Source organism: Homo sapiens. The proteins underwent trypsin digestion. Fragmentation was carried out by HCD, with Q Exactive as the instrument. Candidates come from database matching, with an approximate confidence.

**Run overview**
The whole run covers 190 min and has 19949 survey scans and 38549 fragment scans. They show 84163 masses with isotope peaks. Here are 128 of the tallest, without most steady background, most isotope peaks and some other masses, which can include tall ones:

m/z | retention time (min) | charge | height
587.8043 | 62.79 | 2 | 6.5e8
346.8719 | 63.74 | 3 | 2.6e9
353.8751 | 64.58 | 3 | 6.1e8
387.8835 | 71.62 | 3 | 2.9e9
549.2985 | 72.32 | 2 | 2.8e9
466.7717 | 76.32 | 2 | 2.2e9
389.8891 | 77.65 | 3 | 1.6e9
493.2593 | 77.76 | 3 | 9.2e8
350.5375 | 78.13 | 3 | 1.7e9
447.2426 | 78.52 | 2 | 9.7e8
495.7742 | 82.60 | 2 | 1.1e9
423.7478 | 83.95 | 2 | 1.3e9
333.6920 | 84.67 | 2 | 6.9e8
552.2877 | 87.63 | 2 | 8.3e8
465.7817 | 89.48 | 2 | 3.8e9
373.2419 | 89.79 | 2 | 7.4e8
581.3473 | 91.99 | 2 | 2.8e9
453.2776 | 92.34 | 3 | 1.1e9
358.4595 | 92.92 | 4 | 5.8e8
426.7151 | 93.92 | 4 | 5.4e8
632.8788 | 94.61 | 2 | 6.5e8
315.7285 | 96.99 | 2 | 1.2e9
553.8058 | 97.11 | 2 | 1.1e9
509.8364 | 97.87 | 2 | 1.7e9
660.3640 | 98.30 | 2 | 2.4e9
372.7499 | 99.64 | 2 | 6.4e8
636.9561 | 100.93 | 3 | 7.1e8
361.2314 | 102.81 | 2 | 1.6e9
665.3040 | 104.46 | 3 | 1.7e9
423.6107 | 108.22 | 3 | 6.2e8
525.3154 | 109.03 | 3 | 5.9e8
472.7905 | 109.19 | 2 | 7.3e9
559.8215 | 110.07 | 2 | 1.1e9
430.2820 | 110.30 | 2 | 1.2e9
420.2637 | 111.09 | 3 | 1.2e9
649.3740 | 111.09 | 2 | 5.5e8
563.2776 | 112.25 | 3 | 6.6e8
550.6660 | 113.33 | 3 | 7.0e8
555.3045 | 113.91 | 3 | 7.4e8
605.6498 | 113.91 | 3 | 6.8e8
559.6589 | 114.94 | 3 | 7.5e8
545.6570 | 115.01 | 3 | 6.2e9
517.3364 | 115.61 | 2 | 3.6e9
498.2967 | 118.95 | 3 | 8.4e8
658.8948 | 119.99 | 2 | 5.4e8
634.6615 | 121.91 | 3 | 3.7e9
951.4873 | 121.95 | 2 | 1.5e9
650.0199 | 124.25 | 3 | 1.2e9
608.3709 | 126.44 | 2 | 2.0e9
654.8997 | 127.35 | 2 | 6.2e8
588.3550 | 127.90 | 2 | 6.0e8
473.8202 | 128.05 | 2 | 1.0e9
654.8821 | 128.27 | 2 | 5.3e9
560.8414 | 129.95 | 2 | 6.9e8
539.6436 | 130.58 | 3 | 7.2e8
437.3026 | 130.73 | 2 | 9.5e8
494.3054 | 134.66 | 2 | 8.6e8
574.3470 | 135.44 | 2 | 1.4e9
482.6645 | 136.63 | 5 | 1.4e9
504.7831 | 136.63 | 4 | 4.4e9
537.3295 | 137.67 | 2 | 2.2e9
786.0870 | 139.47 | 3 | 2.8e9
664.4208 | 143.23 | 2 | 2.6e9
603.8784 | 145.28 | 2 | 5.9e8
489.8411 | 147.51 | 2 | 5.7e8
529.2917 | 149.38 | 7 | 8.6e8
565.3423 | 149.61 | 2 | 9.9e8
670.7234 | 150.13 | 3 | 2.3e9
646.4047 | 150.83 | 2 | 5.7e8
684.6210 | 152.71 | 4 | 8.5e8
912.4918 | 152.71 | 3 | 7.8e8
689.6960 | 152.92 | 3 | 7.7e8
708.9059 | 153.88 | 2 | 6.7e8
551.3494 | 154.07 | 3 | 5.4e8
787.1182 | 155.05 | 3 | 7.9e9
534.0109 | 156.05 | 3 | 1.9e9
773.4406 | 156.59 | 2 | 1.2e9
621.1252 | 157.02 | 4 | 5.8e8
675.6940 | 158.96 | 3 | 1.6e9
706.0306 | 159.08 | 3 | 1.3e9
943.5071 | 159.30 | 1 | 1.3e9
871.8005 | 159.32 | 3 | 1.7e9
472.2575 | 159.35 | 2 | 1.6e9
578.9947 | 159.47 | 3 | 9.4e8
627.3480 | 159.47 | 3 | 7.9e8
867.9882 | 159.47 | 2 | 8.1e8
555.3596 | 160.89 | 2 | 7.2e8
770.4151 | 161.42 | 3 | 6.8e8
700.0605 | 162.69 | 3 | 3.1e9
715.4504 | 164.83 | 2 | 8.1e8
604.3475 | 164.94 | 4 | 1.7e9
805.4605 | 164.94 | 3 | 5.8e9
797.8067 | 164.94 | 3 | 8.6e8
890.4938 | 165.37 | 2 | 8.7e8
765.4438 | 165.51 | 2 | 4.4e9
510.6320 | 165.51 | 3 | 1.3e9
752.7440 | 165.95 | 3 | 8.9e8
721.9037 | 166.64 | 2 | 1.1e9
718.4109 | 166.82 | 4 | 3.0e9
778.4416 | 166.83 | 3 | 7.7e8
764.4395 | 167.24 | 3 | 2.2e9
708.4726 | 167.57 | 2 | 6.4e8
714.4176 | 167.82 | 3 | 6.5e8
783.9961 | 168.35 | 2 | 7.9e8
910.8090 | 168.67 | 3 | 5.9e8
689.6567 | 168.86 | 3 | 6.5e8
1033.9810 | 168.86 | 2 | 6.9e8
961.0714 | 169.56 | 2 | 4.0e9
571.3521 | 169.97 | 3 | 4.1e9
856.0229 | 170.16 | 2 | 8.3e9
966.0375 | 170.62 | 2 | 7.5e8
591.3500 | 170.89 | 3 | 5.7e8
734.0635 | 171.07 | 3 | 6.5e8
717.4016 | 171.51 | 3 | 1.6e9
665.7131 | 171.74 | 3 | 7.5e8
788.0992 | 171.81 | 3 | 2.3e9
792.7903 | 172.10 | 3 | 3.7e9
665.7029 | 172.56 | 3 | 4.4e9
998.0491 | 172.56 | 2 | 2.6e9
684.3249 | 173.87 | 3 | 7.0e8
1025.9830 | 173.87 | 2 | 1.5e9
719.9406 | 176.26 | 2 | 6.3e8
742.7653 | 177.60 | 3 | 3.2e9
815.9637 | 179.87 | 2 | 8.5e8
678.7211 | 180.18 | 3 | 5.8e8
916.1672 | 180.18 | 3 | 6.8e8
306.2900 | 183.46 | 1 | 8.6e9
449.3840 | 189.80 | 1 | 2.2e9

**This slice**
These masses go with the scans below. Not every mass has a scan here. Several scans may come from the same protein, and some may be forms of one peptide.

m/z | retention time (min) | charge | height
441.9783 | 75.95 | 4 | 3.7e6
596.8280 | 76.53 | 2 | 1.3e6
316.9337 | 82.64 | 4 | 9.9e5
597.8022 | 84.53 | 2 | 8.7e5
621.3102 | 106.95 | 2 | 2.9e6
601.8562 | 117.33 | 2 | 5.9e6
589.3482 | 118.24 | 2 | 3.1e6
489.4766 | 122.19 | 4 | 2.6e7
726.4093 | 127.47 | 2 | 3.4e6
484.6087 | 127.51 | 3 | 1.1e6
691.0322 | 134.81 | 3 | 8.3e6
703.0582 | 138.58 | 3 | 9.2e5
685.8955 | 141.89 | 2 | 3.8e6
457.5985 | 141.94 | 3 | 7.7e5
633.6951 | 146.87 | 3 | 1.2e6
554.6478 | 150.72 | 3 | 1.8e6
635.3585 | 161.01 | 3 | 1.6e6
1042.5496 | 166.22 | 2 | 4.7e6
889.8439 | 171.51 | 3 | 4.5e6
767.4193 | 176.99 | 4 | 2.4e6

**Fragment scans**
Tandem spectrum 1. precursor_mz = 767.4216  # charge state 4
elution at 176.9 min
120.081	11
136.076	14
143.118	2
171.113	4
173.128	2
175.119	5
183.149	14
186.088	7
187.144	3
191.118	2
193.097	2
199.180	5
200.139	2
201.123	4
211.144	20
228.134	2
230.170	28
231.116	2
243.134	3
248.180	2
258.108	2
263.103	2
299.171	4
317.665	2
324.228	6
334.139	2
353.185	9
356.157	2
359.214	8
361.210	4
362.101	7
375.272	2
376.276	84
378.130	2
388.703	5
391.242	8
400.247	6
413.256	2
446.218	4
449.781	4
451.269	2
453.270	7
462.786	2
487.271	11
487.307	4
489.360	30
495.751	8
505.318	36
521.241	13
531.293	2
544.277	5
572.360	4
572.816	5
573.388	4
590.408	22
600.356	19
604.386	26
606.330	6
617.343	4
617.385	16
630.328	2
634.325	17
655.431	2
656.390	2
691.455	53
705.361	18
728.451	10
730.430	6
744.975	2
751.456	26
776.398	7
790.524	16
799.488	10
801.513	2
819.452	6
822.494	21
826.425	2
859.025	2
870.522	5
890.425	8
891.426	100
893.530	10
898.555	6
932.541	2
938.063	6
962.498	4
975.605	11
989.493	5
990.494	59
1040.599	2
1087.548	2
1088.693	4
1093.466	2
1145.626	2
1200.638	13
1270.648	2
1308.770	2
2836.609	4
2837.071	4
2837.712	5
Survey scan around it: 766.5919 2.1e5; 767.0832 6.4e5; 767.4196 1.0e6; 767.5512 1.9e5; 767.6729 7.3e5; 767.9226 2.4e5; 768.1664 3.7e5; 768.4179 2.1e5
Assignments:
* 376.276 = y(1) +K(tmt)
* 489.360 = y(2) +I
* 590.408 = y(3) +T
* 691.455 = y(4) +T
* 790.524 = y(5) +V
* 975.605 = y(7) +GQ
* 1088.693 = y(8) +L
* 1308.770 = y(10) +GY
* 361.210 = b(1) +(tmt)-M
* 521.241 = b(2) +C(cam)
* 634.325 = b(3) +L
* 705.361 = b(4) +A
* 776.398 = b(5) +A
* 891.426 = b(6) +D
* 990.494 = b(7) +V
* 1087.548 = b(8) +P
* 1200.638 = b(9) +L
* 606.330 = a(3)
* 962.498 = a(7)
* 143.118 = int. LG-CO
* 171.113 = int. LG
* 173.128 = int. VT-CO
* 183.149 = int. PL-CO
* 186.088 = int. GQ
* 200.139 = int. QV-CO
* 201.123 = int. VT
* 211.144 = int. PL
* 228.134 = int. QV
* 243.134 = int. IE
* 258.108 = int. AAD
* 299.171 = int. LGQ
* 324.228 = int. PLI
* 453.270 = int. PLIE
* 136.076 = immonium Y
* 230.170 = whole tag
Match: (tmt)-MC(cam)LAADVPLIESGTAGYLGQVTTIK(tmt) (0.99)

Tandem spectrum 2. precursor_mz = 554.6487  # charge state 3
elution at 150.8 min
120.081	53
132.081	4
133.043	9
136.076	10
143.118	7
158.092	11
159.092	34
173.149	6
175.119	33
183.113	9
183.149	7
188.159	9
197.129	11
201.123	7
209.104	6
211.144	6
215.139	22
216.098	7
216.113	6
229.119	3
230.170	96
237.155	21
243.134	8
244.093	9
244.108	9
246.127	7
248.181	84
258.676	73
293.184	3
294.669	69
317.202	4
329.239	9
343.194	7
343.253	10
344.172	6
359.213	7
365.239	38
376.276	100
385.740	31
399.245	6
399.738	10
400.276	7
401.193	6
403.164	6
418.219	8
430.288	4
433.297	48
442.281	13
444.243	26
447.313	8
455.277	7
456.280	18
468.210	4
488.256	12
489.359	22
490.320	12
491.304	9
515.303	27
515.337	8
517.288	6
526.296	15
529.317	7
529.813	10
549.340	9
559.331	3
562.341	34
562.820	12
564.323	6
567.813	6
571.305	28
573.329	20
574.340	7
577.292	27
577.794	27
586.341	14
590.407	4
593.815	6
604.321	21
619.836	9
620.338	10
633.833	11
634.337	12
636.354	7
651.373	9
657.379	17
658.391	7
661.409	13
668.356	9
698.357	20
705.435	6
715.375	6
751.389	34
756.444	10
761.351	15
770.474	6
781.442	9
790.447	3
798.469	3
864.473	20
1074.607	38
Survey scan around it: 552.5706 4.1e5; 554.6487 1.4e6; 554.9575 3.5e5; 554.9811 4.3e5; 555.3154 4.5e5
Assignments:
* 175.119 = y(1) +R
* 418.219 = y(3) +GW
* 517.288 = y(4) +V
* 604.321 = y(5) +S
* 751.389 = y(6) +F
* 864.473 = y(7) +I
* 1074.607 = y(9) +PI
* 317.202 = b(1) +(tmt)-S
* 237.155 = b(2)++ +R
* 294.669 = b(3)++ +D
* 343.194 = b(4)++ +P
* 798.469 = b(5) +I
* 399.738 = b(5)++
* 456.280 = b(6)++ +I
* 529.813 = b(7)++ +F
* 573.329 = b(8)++ +S
* 651.373 = b(10)++ +VG
* 158.092 = y(1)-NH3
* 344.172 = y(2)-NH3
* 401.193 = y(3)-NH3
* 571.305 = b(3)-NH3
* 668.356 = b(4)-NH3
* 781.442 = b(5)-NH3
* 564.323 = b(8)-H2O++
* 770.474 = a(5)
* 120.081 = immonium F
* 159.092 = immonium W
* 230.170 = whole tag
Match: (tmt)-SRDPIIFSVGWR (0.99)

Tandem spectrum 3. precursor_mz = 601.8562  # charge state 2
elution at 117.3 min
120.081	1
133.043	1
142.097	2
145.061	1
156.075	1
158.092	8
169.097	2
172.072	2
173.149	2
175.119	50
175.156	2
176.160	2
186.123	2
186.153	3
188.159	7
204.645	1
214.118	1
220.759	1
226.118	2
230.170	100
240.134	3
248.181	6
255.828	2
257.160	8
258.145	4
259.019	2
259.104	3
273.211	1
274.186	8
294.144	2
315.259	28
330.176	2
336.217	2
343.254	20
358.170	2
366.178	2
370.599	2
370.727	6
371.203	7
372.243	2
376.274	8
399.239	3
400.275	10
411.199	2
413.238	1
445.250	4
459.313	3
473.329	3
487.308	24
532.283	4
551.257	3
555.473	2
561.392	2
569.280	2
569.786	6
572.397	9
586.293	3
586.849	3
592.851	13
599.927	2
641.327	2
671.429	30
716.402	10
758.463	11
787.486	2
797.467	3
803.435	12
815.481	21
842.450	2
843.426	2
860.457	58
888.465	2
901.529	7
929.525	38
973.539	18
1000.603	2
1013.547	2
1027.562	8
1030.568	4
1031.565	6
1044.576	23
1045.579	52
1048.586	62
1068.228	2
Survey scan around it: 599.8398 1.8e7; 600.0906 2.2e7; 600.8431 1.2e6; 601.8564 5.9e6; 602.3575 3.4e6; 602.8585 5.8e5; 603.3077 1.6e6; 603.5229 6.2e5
Assignments:
* 175.119 = y(1) +R
* 274.186 = y(2) +V
* 445.250 = y(4) +GN
* 532.283 = y(5) +S
* 716.402 = y(7) +LA
* 803.435 = y(8) +S
* 860.457 = y(9) +G
* 343.254 = b(1) +(tmt)-I
* 400.275 = b(2) +G
* 487.308 = b(3) +S
* 671.429 = b(5) +LA
* 758.463 = b(6) +S
* 815.481 = b(7) +G
* 929.525 = b(8) +N
* 158.092 = y(1)-NH3
* 257.160 = y(2)-NH3
* 371.203 = y(3)-NH3
* 586.293 = y(6)-NH3
* 842.450 = y(9)-H2O
* 843.426 = y(9)-NH3
* 797.467 = b(7)-H2O
* 315.259 = a(1)
* 459.313 = a(3)
* 787.486 = a(7)
* 901.529 = a(8)
* 592.851 = precursor-H2O++
* 145.061 = int. GS
* 172.072 = int. GN
* 186.123 = int. NV-CO
* 214.118 = int. NV
* 240.134 = int. GSL-H2O
* 258.145 = int. GSL
* 259.104 = int. SGN
* 358.170 = int. SGNV
* 230.170 = whole tag
Match: (tmt)-IGSLASGNVR (0.99)

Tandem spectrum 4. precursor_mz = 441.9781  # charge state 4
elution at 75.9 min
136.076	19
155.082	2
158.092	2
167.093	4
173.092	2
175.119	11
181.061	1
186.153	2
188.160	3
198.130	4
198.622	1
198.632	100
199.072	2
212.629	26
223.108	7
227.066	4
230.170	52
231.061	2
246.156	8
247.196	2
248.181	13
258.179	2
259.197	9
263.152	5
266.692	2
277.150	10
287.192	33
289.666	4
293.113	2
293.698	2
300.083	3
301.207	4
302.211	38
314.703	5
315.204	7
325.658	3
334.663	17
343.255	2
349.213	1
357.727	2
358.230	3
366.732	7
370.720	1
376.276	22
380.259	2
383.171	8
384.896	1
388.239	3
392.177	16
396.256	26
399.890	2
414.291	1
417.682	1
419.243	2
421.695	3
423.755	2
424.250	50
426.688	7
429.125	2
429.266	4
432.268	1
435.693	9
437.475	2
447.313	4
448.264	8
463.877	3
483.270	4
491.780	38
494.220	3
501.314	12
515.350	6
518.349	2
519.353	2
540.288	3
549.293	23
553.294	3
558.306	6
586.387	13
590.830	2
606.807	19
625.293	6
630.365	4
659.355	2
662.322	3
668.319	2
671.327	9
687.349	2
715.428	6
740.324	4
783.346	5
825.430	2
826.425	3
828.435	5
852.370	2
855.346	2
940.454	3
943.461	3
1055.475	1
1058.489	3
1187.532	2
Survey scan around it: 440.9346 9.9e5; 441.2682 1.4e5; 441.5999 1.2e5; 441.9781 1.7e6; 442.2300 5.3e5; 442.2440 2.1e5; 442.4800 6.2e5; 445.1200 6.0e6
Assignments:
* 376.276 = y(1) +K(tmt)
* 266.692 = y(2)++ +R
* 302.211 = y(3)++ +A
* 366.732 = y(4)++ +E
* 448.264 = y(5)++ +Y
* 491.780 = y(6)++ +S
* 549.293 = y(7)++ +D
* 606.807 = y(8)++ +D
* 671.327 = y(9)++ +E
* 287.192 = b(1) +(tmt)-G
* 424.250 = b(2) +H
* 212.629 = b(2)++
* 553.294 = b(3) +E
* 277.150 = b(3)++
* 668.319 = b(4) +D
* 334.663 = b(4)++
* 783.346 = b(5) +D
* 392.177 = b(5)++
* 435.693 = b(6)++ +S
* 463.877 = b(10)+++
* 515.350 = y(2)-NH3
* 258.179 = y(2)-NH3++
* 586.387 = y(3)-NH3
* 293.698 = y(3)-NH3++
* 715.428 = y(4)-NH3
* 357.727 = y(4)-H2O++
* 483.270 = y(6)-NH3++
* 540.288 = y(7)-H2O++
* 662.322 = y(9)-H2O++
* 325.658 = b(4)-H2O++
* 383.171 = b(5)-H2O++
* 852.370 = b(6)-H2O
* 426.688 = b(6)-H2O++
* 259.197 = a(1)
* 396.256 = a(2)
* 437.475 = precursor-H2O++++
* 231.061 = int. DD
* 293.113 = int. YE
* 136.076 = immonium Y
* 230.170 = whole tag
Match: (tmt)-GHEDDSYEARK(tmt) (0.99)

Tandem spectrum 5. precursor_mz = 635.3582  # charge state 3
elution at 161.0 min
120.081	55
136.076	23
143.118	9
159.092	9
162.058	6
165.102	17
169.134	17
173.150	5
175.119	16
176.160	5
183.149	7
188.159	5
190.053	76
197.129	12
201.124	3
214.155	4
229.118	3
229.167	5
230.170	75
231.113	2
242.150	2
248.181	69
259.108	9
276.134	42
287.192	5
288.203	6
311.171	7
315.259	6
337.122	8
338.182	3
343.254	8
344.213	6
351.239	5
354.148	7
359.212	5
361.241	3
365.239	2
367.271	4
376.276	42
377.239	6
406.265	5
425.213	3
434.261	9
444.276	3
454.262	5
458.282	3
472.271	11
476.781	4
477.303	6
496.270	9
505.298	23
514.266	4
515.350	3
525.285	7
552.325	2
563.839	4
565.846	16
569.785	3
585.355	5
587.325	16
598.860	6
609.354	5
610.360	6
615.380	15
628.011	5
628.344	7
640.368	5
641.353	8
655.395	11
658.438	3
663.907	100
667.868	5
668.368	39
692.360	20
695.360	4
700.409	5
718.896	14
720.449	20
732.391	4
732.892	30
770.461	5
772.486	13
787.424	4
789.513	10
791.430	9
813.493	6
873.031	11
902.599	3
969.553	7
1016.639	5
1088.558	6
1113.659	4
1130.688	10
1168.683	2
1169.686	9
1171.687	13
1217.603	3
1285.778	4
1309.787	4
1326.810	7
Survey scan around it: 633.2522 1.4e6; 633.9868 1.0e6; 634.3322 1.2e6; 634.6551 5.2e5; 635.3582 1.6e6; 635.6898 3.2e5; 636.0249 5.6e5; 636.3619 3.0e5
Assignments:
* 376.276 = y(1) +K(tmt)
* 789.513 = y(5)
* 902.599 = y(6) +L
* 1016.639 = y(7) +N
* 1130.688 = y(8) +N
* 565.846 = y(8)++
* 615.380 = y(9)++ +V
* 1326.810 = y(10) +P
* 663.907 = y(10)++
* 720.449 = y(11)++ +L
* 190.053 = b(1) +(ac)-M(ox)
* 337.122 = b(2) +F
* 515.350 = y(2)-NH3
* 772.486 = y(5)-NH3
* 1113.659 = y(8)-NH3
* 1309.787 = y(10)-NH3
* 655.395 = y(10)-NH3++
* 514.266 = b(4)-CH4SO
* 162.058 = a(1)
* 311.171 = int. PVN
* 425.213 = int. PVNN
* 120.081 = immonium F
* 230.170 = whole tag
Match: (ac)-M(ox)FQLPVNNLGSLRK(tmt) (0.99)

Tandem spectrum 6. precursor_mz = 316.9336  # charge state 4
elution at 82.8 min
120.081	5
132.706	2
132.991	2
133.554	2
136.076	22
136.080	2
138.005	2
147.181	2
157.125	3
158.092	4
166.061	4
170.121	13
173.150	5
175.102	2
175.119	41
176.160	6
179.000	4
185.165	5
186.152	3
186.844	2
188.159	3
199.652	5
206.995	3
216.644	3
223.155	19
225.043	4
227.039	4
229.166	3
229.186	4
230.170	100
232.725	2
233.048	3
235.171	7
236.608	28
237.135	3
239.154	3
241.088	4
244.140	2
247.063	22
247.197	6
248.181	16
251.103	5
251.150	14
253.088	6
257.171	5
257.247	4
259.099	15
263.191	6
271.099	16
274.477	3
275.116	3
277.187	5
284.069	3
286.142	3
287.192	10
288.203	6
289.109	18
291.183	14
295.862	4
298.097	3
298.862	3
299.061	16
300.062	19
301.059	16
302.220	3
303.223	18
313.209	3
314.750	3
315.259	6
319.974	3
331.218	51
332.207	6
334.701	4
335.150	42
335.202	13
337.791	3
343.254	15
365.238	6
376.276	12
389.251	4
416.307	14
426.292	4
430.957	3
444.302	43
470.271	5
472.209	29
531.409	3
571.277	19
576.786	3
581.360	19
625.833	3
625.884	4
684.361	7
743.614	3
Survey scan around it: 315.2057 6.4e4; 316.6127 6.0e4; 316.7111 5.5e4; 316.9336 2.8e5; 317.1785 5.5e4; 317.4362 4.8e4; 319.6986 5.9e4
Assignments:
* 175.119 = y(1) +R
* 335.150 = y(2) +C(cam)
* 472.209 = y(3) +H
* 236.608 = y(3)++
* 571.277 = y(4) +V
* 286.142 = y(4)++
* 684.361 = y(5) +L
* 274.477 = y(6)+++ +H
* 331.218 = b(1) +(tmt)-T
* 444.302 = b(2) +L
* 581.360 = b(3) +H
* 291.183 = b(3)++
* 158.092 = y(1)-NH3
* 426.292 = b(2)-H2O
* 303.223 = a(1)
* 416.307 = a(2)
* 230.170 = whole tag
Match: (tmt)-TLHLVHC(cam)R (0.99)

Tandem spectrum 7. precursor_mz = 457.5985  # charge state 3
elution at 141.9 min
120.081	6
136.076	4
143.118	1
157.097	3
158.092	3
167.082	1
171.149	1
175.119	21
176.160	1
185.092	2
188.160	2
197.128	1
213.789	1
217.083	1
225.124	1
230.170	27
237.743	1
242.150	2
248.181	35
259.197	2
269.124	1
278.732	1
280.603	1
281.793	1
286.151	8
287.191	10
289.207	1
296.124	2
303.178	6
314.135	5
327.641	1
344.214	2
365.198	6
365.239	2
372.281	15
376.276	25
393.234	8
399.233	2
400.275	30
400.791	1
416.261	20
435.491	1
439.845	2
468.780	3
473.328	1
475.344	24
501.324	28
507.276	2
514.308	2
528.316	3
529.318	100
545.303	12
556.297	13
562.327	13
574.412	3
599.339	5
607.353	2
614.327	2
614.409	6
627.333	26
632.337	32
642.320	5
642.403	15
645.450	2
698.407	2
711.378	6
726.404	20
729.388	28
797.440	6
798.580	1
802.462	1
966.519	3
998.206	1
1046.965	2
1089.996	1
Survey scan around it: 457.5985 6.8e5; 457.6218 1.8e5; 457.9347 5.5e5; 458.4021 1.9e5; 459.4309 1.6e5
Assignments:
* 175.119 = y(1) +R
* 303.178 = y(2) +Q
* 416.261 = y(3) +I
* 545.303 = y(4) +E
* 632.337 = y(5) +S
* 729.388 = y(6) +P
* 365.198 = y(6)++
* 287.191 = b(1) +(tmt)-G
* 400.275 = b(2) +L
* 529.318 = b(3) +E
* 642.403 = b(4) +L
* 158.092 = y(1)-NH3
* 286.151 = y(2)-NH3
* 399.233 = y(3)-NH3
* 614.327 = y(5)-H2O
* 711.378 = y(6)-H2O
* 259.197 = a(1)
* 372.281 = a(2)
* 501.324 = a(3)
* 614.409 = a(4)
* 157.097 = int. PS-CO
* 167.082 = int. PS-H2O
* 185.092 = int. PS
* 217.083 = int. SE
* 242.150 = int. IQ
* 296.124 = int. PSE-H2O
* 314.135 = int. PSE
* 230.170 = whole tag
Match: (tmt)-GLELPSEIQR (0.99)

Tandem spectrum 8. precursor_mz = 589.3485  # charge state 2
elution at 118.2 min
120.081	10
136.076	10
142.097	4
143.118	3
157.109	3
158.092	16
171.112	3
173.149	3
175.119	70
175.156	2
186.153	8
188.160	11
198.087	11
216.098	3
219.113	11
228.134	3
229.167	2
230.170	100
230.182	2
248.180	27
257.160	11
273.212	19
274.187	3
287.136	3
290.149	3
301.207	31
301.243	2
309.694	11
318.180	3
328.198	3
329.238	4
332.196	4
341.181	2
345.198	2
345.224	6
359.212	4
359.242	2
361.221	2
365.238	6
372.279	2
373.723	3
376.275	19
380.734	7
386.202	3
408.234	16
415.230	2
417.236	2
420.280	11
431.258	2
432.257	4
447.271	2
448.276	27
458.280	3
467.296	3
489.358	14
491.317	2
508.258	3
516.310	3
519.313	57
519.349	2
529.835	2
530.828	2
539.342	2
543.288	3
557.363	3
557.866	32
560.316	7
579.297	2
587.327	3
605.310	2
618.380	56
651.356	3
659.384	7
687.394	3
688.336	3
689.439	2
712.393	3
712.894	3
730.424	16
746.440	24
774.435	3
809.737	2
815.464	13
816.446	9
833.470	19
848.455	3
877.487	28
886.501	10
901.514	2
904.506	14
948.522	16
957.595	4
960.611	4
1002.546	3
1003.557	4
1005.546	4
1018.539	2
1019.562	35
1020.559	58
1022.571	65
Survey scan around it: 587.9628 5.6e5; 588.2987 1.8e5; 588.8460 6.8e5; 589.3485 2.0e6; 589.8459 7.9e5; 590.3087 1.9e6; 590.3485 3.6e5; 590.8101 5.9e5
Assignments:
* 175.119 = y(1) +R
* 274.187 = y(2) +V
* 345.224 = y(3) +A
* 432.257 = y(4) +S
* 560.316 = y(5) +Q
* 659.384 = y(6) +V
* 730.424 = y(7) +A
* 877.487 = y(8) +F
* 301.207 = b(1) +(tmt)-A
* 448.276 = b(2) +F
* 519.313 = b(3) +A
* 618.380 = b(4) +V
* 746.440 = b(5) +Q
* 833.470 = b(6) +S
* 904.506 = b(7) +A
* 157.109 = y(1)-H2O
* 158.092 = y(1)-NH3
* 257.160 = y(2)-NH3
* 328.198 = y(3)-NH3
* 415.230 = y(4)-NH3
* 543.288 = y(5)-NH3
* 815.464 = b(6)-H2O
* 816.446 = b(6)-NH3
* 886.501 = b(7)-H2O
* 273.212 = a(1)
* 420.280 = a(2)
* 491.317 = a(3)
* 143.118 = int. AV-CO
* 171.112 = int. AV
* 198.087 = int. QS-H2O
* 216.098 = int. QS
* 219.113 = int. FA
* 228.134 = int. VQ
* 287.136 = int. QSA
* 318.180 = int. FAV
* 386.202 = int. AVQS
* 120.081 = immonium F
* 230.170 = whole tag
Match: (tmt)-AFAVQSAVR (0.99)

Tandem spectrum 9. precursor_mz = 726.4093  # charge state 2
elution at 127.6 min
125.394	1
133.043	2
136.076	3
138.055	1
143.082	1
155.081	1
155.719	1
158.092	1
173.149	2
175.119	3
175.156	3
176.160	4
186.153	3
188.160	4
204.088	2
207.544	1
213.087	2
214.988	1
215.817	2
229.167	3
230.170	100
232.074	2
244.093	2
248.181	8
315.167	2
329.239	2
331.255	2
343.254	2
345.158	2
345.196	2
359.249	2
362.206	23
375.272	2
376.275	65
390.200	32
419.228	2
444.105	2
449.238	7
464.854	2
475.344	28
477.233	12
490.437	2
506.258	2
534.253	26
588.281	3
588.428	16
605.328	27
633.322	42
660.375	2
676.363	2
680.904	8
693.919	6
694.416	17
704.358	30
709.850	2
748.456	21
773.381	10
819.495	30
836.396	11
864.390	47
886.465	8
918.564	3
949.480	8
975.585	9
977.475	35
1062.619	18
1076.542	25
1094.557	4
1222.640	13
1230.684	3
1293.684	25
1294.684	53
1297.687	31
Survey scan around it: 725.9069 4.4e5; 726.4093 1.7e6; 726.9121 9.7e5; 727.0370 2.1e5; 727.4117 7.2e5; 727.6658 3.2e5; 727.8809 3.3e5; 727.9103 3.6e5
Assignments:
* 376.275 = y(1) +K(tmt)
* 475.344 = y(2) +V
* 588.428 = y(3) +L
* 748.456 = y(4) +C(cam)
* 819.495 = y(5) +A
* 918.564 = y(6) +V
* 975.585 = y(7) +G
* 1062.619 = y(8) +S
* 390.200 = b(1) +(tmt)-C(cam)
* 477.233 = b(2) +S
* 534.253 = b(3) +G
* 633.322 = b(4) +V
* 704.358 = b(5) +A
* 864.390 = b(6) +C(cam)
* 977.475 = b(7) +L
* 1076.542 = b(8) +V
* 359.249 = y(1)-NH3
* 362.206 = a(1)
* 449.238 = a(2)
* 506.258 = a(3)
* 605.328 = a(4)
* 676.363 = a(5)
* 836.396 = a(6)
* 949.480 = a(7)
* 232.074 = int. AC(cam)
* 315.167 = int. SGVA
* 345.158 = int. AC(cam)L
* 133.043 = immonium C(cam)
* 230.170 = whole tag
Match: (tmt)-C(cam)SGVAC(cam)LVK(tmt) (0.99)

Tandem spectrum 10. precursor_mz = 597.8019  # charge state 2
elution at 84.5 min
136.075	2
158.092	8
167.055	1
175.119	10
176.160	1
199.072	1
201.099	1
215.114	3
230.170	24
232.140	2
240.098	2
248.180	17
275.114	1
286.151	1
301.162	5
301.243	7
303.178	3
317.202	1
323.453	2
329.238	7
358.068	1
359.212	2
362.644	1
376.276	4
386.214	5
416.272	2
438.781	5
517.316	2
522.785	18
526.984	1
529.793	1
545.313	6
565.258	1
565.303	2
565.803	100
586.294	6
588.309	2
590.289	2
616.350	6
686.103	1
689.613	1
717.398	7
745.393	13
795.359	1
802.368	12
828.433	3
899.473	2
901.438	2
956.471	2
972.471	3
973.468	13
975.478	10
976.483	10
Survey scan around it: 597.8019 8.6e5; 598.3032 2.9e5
Assignments:
* 175.119 = y(1) +R
* 232.140 = y(2) +G
* 303.178 = y(3) +A
* 329.238 = b(1) +(tmt)-V
* 416.272 = b(2) +S
* 545.313 = b(3) +E
* 616.350 = b(4) +A
* 745.393 = b(5) +E
* 158.092 = y(1)-NH3
* 215.114 = y(2)-NH3
* 286.151 = y(3)-NH3
* 386.214 = y(4)-CH4SO
* 586.294 = y(6)-CH4SO
* 802.368 = y(8)-CH4SO
* 828.433 = b(6)-CH4SO
* 899.473 = b(7)-CH4SO
* 301.243 = a(1)
* 517.316 = a(3)
* 717.398 = a(5)
* 565.803 = precursor-CH4SO++
* 230.170 = whole tag
Match: (tmt)-VSEAEM(ox)AGR (0.99)

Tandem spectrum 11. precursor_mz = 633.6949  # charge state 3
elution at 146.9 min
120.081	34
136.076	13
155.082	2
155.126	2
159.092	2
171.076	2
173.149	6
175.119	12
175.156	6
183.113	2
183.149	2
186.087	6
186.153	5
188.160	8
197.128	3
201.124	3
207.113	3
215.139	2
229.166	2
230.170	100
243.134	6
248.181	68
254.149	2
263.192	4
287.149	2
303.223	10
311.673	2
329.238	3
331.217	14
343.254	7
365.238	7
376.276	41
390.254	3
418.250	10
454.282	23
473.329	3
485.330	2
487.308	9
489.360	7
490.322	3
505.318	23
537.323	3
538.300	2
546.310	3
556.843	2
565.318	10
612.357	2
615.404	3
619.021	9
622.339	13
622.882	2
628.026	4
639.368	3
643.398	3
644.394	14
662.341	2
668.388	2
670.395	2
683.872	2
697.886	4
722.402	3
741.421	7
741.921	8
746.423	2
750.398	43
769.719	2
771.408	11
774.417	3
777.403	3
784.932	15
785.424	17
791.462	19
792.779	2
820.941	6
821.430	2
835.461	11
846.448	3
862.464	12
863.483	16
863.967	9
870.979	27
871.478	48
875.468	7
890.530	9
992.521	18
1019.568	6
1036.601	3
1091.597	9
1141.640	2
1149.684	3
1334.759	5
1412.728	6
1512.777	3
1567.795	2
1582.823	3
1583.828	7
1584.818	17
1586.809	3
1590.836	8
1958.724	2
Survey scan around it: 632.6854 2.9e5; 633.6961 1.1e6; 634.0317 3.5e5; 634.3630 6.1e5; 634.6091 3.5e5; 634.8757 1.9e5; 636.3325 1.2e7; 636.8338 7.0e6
Assignments:
* 376.276 = y(1) +K(tmt)
* 505.318 = y(2) +E
* 454.282 = y(5)++ +VFR
* 1036.601 = y(6) +E
* 1149.684 = y(7) +L
* 639.368 = y(8)++ +Q
* 1334.759 = y(9) +G
* 741.421 = y(10)++ +F
* 784.932 = y(11)++ +S
* 331.217 = b(1) +(tmt)-T
* 418.250 = b(2) +S
* 565.318 = b(3) +F
* 622.339 = b(4) +G
* 750.398 = b(5) +Q
* 863.483 = b(6) +L
* 992.521 = b(7) +E
* 1091.597 = b(8) +V
* 697.886 = b(10)++ +FR
* 487.308 = y(2)-H2O
* 644.394 = y(3)-NH3
* 791.462 = y(4)-NH3
* 890.530 = y(5)-NH3
* 1019.568 = y(6)-NH3
* 846.448 = b(6)-NH3
* 303.223 = a(1)
* 390.254 = a(2)
* 537.323 = a(3)
* 722.402 = a(5)
* 628.026 = precursor-NH3+++
* 186.087 = int. GQ
* 215.139 = int. LE-CO
* 243.134 = int. LE
* 120.081 = immonium F
* 230.170 = whole tag
* 741.921 = y(10)++ isotope
Match: (tmt)-TSFGQLEVFREK(tmt) (0.99)

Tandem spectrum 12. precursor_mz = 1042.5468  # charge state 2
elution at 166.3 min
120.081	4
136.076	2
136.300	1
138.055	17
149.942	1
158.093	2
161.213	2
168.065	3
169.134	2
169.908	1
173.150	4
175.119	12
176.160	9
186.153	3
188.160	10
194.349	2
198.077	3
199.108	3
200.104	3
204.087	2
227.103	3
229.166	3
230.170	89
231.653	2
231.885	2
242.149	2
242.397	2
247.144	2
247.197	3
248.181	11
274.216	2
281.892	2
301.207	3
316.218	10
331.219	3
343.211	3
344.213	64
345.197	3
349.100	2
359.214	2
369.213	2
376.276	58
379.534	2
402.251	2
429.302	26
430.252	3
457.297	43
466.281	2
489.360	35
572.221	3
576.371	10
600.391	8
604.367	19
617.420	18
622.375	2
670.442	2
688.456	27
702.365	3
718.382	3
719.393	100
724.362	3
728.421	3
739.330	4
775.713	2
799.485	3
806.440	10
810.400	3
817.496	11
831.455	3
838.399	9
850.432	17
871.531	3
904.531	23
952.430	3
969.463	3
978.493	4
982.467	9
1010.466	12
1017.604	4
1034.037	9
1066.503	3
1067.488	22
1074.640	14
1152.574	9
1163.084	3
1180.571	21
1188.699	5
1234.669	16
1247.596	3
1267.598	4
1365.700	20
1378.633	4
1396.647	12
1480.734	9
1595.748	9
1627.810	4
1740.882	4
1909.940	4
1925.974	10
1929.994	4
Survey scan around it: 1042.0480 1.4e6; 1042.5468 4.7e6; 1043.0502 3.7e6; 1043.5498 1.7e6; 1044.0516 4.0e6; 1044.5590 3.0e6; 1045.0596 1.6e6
Assignments:
* 376.276 = y(1) +K(tmt)
* 489.360 = y(2) +L
* 617.420 = y(3) +Q
* 688.456 = y(4) +A
* 817.496 = y(5) +E
* 904.531 = y(6) +S
* 1074.640 = y(8) +GI
* 1234.669 = y(9) +C(cam)
* 1365.700 = y(10) +M
* 1480.734 = y(11) +D
* 1627.810 = y(12) +F
* 1740.882 = y(13) +L
* 344.213 = b(1) +(tmt)-N
* 457.297 = b(2) +L
* 604.367 = b(3) +F
* 719.393 = b(4) +D
* 850.432 = b(5) +M
* 1010.466 = b(6) +C(cam)
* 1067.488 = b(7) +G
* 1180.571 = b(8) +I
* 1267.598 = b(9) +S
* 1396.647 = b(10) +E
* 1595.748 = b(12) +AQ
* 600.391 = y(3)-NH3
* 670.442 = y(4)-H2O
* 799.485 = y(5)-H2O
* 702.365 = b(4)-NH3
* 1378.633 = b(10)-H2O
* 316.218 = a(1)
* 429.302 = a(2)
* 576.371 = a(3)
* 982.467 = a(6)
* 1152.574 = a(8)
* 1034.037 = precursor-NH3++
* 200.104 = int. AQ
* 242.149 = int. QL
* 349.100 = int. MC(cam)G
* 120.081 = immonium F
* 230.170 = whole tag
Match: (tmt)-NLFDMC(cam)GISEAQLK(tmt) (0.99)

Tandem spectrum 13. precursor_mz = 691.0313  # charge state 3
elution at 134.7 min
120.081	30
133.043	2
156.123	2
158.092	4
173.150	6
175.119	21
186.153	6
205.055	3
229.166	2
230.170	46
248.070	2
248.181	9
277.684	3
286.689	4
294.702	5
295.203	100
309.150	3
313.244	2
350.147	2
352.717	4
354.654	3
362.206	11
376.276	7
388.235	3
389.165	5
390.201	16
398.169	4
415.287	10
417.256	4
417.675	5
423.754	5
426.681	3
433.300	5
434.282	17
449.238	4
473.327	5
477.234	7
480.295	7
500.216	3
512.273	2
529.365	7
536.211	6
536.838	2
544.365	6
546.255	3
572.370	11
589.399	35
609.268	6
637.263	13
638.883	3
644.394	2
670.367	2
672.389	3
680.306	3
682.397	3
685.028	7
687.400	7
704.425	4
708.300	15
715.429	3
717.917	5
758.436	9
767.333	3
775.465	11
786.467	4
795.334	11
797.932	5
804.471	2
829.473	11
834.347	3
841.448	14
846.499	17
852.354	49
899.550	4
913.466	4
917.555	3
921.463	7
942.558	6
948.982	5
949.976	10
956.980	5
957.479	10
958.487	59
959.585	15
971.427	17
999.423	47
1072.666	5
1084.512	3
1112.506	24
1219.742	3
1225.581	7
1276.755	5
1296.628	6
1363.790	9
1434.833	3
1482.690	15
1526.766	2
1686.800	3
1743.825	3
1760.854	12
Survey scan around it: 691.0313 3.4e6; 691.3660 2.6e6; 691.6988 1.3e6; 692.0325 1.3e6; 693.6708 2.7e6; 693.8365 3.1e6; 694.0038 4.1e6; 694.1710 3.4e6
Assignments:
* 175.119 = y(1) +R
* 589.399 = y(3) +GK(tmt)
* 295.203 = y(3)++
* 704.425 = y(4) +D
* 352.717 = y(4)++
* 775.465 = y(5) +A
* 388.235 = y(5)++
* 846.499 = y(6) +A
* 423.754 = y(6)++
* 959.585 = y(7) +L
* 480.295 = y(7)++
* 1072.666 = y(8) +L
* 536.838 = y(8)++
* 1219.742 = y(9) +F
* 1276.755 = y(10) +G
* 638.883 = y(10)++
* 1363.790 = y(11) +S
* 682.397 = y(11)++
* 1434.833 = y(12) +A
* 717.917 = y(12)++
* 797.932 = y(13)++ +C(cam)
* 841.448 = y(14)++ +S
* 390.201 = b(1) +(tmt)-C(cam)
* 477.234 = b(2) +S
* 637.263 = b(3) +C(cam)
* 708.300 = b(4) +A
* 795.334 = b(5) +S
* 852.354 = b(6) +G
* 999.423 = b(7) +F
* 1112.506 = b(8) +L
* 1225.581 = b(9) +L
* 1296.628 = b(10) +A
* 1482.690 = b(12) +AD
* 948.982 = b(14)++ +GK(tmt)
* 158.092 = y(1)-NH3
* 572.370 = y(3)-NH3
* 286.689 = y(3)-NH3++
* 687.400 = y(4)-NH3
* 758.436 = y(5)-NH3
* 829.473 = y(6)-NH3
* 942.558 = y(7)-NH3
* 834.347 = b(6)-H2O
* 362.206 = a(1)
* 449.238 = a(2)
* 609.268 = a(3)
* 680.306 = a(4)
* 767.333 = a(5)
* 971.427 = a(7)
* 1084.512 = a(8)
* 685.028 = precursor-H2O+++
* 248.070 = int. SC(cam)
* 415.287 = int. GK(tmt)
* 120.081 = immonium F
* 133.043 = immonium C(cam)
* 230.170 = whole tag
Match: (tmt)-C(cam)SC(cam)ASGFLLAADGK(tmt)R (0.99)

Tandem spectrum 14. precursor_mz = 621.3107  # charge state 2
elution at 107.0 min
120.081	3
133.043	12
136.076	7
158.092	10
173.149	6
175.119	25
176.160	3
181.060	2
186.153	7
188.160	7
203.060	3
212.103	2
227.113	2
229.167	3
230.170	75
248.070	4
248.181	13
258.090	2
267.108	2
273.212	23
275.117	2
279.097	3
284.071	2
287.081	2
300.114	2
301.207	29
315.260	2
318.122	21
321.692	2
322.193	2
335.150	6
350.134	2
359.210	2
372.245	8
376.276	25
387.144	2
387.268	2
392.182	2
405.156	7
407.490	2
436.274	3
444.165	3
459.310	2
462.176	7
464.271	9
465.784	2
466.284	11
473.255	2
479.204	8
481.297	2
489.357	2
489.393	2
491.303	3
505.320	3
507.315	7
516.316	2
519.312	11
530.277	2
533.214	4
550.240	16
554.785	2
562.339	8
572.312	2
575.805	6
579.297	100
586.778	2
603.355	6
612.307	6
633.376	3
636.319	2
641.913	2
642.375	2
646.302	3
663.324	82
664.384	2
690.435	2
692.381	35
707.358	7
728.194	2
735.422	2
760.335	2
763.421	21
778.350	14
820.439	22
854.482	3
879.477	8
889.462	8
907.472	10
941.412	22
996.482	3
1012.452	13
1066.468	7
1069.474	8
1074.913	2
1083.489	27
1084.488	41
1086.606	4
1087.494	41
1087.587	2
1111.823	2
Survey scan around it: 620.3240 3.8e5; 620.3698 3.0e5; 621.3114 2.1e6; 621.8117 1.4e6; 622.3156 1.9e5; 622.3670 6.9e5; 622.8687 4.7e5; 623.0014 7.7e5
Assignments:
* 175.119 = y(1) +R
* 335.150 = y(2) +C(cam)
* 479.204 = y(4) +GS
* 550.240 = y(5) +A
* 663.324 = y(6) +L
* 778.350 = y(7) +D
* 941.412 = y(8) +Y
* 301.207 = b(1) +(tmt)-A
* 464.271 = b(2) +Y
* 579.297 = b(3) +D
* 692.381 = b(4) +L
* 763.421 = b(5) +A
* 820.439 = b(6) +G
* 907.472 = b(7) +S
* 158.092 = y(1)-NH3
* 318.122 = y(2)-NH3
* 405.156 = y(3)-NH3
* 462.176 = y(4)-NH3
* 533.214 = y(5)-NH3
* 267.108 = y(5)-NH3++
* 646.302 = y(6)-NH3
* 760.335 = y(7)-H2O
* 889.462 = b(7)-H2O
* 273.212 = a(1)
* 436.274 = a(2)
* 664.384 = a(4)
* 735.422 = a(5)
* 879.477 = a(7)
* 612.307 = precursor-H2O++
* 248.070 = int. SC(cam)
* 279.097 = int. YD
* 392.182 = int. YDL
* 133.043 = immonium C(cam)
* 136.076 = immonium Y
* 230.170 = whole tag
Match: (tmt)-AYDLAGSC(cam)R (0.99)

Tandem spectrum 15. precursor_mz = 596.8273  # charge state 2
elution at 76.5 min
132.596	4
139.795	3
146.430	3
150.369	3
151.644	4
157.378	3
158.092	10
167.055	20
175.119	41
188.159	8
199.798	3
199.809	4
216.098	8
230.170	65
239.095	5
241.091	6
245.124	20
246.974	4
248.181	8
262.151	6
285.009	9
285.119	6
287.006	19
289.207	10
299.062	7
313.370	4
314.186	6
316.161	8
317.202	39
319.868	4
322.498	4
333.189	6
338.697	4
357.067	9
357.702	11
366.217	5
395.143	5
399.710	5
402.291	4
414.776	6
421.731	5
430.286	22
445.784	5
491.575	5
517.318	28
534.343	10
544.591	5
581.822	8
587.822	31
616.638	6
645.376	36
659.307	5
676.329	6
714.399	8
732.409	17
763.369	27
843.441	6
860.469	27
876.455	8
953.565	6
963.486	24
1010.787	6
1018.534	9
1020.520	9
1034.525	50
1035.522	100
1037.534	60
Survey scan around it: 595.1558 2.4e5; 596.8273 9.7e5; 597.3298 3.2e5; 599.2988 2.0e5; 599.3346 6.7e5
Assignments:
* 175.119 = y(1) +R
* 262.151 = y(2) +S
* 333.189 = y(3) +A
* 763.369 = y(7)
* 876.455 = y(8) +L
* 317.202 = b(1) +(tmt)-S
* 430.286 = b(2) +L
* 517.318 = b(3) +S
* 645.376 = b(4) +Q
* 732.409 = b(5) +S
* 860.469 = b(6) +Q
* 1018.534 = b(8) +AS
* 158.092 = y(1)-NH3
* 245.124 = y(2)-NH3
* 316.161 = y(3)-NH3
* 659.307 = y(6)-NH3
* 714.399 = b(5)-H2O
* 843.441 = b(6)-NH3
* 289.207 = a(1)
* 402.291 = a(2)
* 587.822 = precursor-H2O++
* 216.098 = int. SQ
* 230.170 = whole tag
Match: (tmt)-SLSQSQASR (0.99)

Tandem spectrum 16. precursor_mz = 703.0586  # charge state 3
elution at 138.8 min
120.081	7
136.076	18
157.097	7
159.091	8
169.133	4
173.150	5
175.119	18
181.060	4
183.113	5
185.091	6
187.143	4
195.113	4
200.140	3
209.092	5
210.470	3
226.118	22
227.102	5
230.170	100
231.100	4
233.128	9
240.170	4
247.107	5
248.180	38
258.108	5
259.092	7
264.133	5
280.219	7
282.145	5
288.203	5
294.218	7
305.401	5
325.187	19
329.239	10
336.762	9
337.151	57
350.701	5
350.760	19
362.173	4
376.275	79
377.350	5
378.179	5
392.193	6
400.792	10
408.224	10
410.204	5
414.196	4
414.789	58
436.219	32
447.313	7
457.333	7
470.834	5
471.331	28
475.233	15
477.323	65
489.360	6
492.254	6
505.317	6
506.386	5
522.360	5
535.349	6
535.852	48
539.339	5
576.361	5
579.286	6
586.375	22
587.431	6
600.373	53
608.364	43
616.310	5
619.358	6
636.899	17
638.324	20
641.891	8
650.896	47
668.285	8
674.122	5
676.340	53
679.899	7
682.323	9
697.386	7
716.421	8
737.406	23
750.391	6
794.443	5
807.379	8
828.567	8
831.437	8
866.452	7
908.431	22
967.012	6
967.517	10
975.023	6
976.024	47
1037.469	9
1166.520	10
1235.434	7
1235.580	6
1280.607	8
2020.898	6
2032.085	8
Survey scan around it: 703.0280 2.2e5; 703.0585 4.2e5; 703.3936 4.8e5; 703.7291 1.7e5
Assignments:
* 175.119 = y(1) +R
* 492.254 = y(4) +PYG
* 579.286 = y(5) +S
* 676.340 = y(6) +P
* 807.379 = y(7) +M
* 908.431 = y(8) +T
* 1037.469 = y(9) +E
* 1166.520 = y(10) +E
* 587.431 = b(1) +(tmt)-K(tmt)
* 294.218 = b(1)++
* 350.760 = b(2)++ +L
* 828.567 = b(3) +Q
* 414.789 = b(3)++
* 471.331 = b(4)++ +L
* 535.852 = b(5)++ +E
* 600.373 = b(6)++ +E
* 650.896 = b(7)++ +T
* 716.421 = b(8)++ +M
* 378.179 = y(3)-NH3
* 475.233 = y(4)-NH3
* 641.891 = b(7)-H2O++
* 697.386 = precursor-NH3+++
* 264.133 = int. PSP-H2O
* 282.145 = int. PSP
* 136.076 = immonium Y
* 230.170 = whole tag
Match: (tmt)-K(tmt)LQLEETMPSPYGR (0.99)

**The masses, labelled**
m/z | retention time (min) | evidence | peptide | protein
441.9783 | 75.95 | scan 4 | (tmt)-GHEDDSYEARK(tmt) | ADNP
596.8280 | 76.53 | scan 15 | (tmt)-SLSQSQASR | ADNP
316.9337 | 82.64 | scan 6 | (tmt)-TLHLVHC(cam)R | ADNP
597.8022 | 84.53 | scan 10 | (tmt)-VSEAEM(ox)AGR | FBLN2
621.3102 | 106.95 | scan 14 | (tmt)-AYDLAGSC(cam)R | TOP2B
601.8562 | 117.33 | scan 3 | (tmt)-IGSLASGNVR | ADNP
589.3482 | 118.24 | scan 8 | (tmt)-AFAVQSAVR | BMS1
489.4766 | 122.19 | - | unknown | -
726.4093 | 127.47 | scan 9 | (tmt)-C(cam)SGVAC(cam)LVK(tmt) | WASL
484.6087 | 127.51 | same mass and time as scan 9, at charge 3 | (tmt)-C(cam)SGVAC(cam)LVK(tmt) | WASL
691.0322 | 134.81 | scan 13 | (tmt)-C(cam)SC(cam)ASGFLLAADGK(tmt)R | FBLN2
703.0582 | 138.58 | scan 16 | (tmt)-K(tmt)LQLEETMPSPYGR | TOP2B
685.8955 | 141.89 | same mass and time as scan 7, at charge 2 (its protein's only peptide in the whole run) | (tmt)-GLELPSEIQR | FAM3B (rests on one peptide)
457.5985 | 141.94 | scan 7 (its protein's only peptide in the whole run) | (tmt)-GLELPSEIQR | FAM3B (rests on one peptide)
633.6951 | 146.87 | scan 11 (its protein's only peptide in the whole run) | (tmt)-TSFGQLEVFREK(tmt) | AP5M1 (rests on one peptide)
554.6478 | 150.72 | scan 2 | (tmt)-SRDPIIFSVGWR | BMS1
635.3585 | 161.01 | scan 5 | (ac)-M(ox)FQLPVNNLGSLRK(tmt) | ADNP
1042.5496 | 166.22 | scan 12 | (tmt)-NLFDMC(cam)GISEAQLK(tmt) | WASL
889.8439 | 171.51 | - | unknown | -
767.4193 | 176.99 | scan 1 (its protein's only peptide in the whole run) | (tmt)-MC(cam)LAADVPLIESGTAGYLGQVTTIK(tmt) | UBA2 (rests on one peptide)

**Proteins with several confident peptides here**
- Scans 2 and 8: 2 peptides of Ribosome biogenesis protein BMS1 homolog (BMS1, Q14692). These scans cover residues 44-52 and 938-949 of its 1282 residues.
- Scans 3, 4, 5, 6 and 15: 5 peptides of Activity-dependent neuroprotector homeobox protein (ADNP, Q9H2P0). These scans cover residues 1-14, 287-296, 411-419, 681-688 and 758-768 of its 1102 residues.
- Scans 9 and 12: 2 peptides of Actin nucleation-promoting factor WASL (WASL, O00401). These scans cover residues 61-69 and 234-247 of its 505 residues.
- Scans 10 and 13: 2 peptides of Fibulin-2 (FBLN2, P98095). These scans cover residues 577-585 and 926-940 of its 1184 residues.
- Scans 14 and 16: 2 peptides of DNA topoisomerase 2-beta (TOP2B, Q02880). These scans cover residues 264-272 and 1227-1240 of its 1626 residues.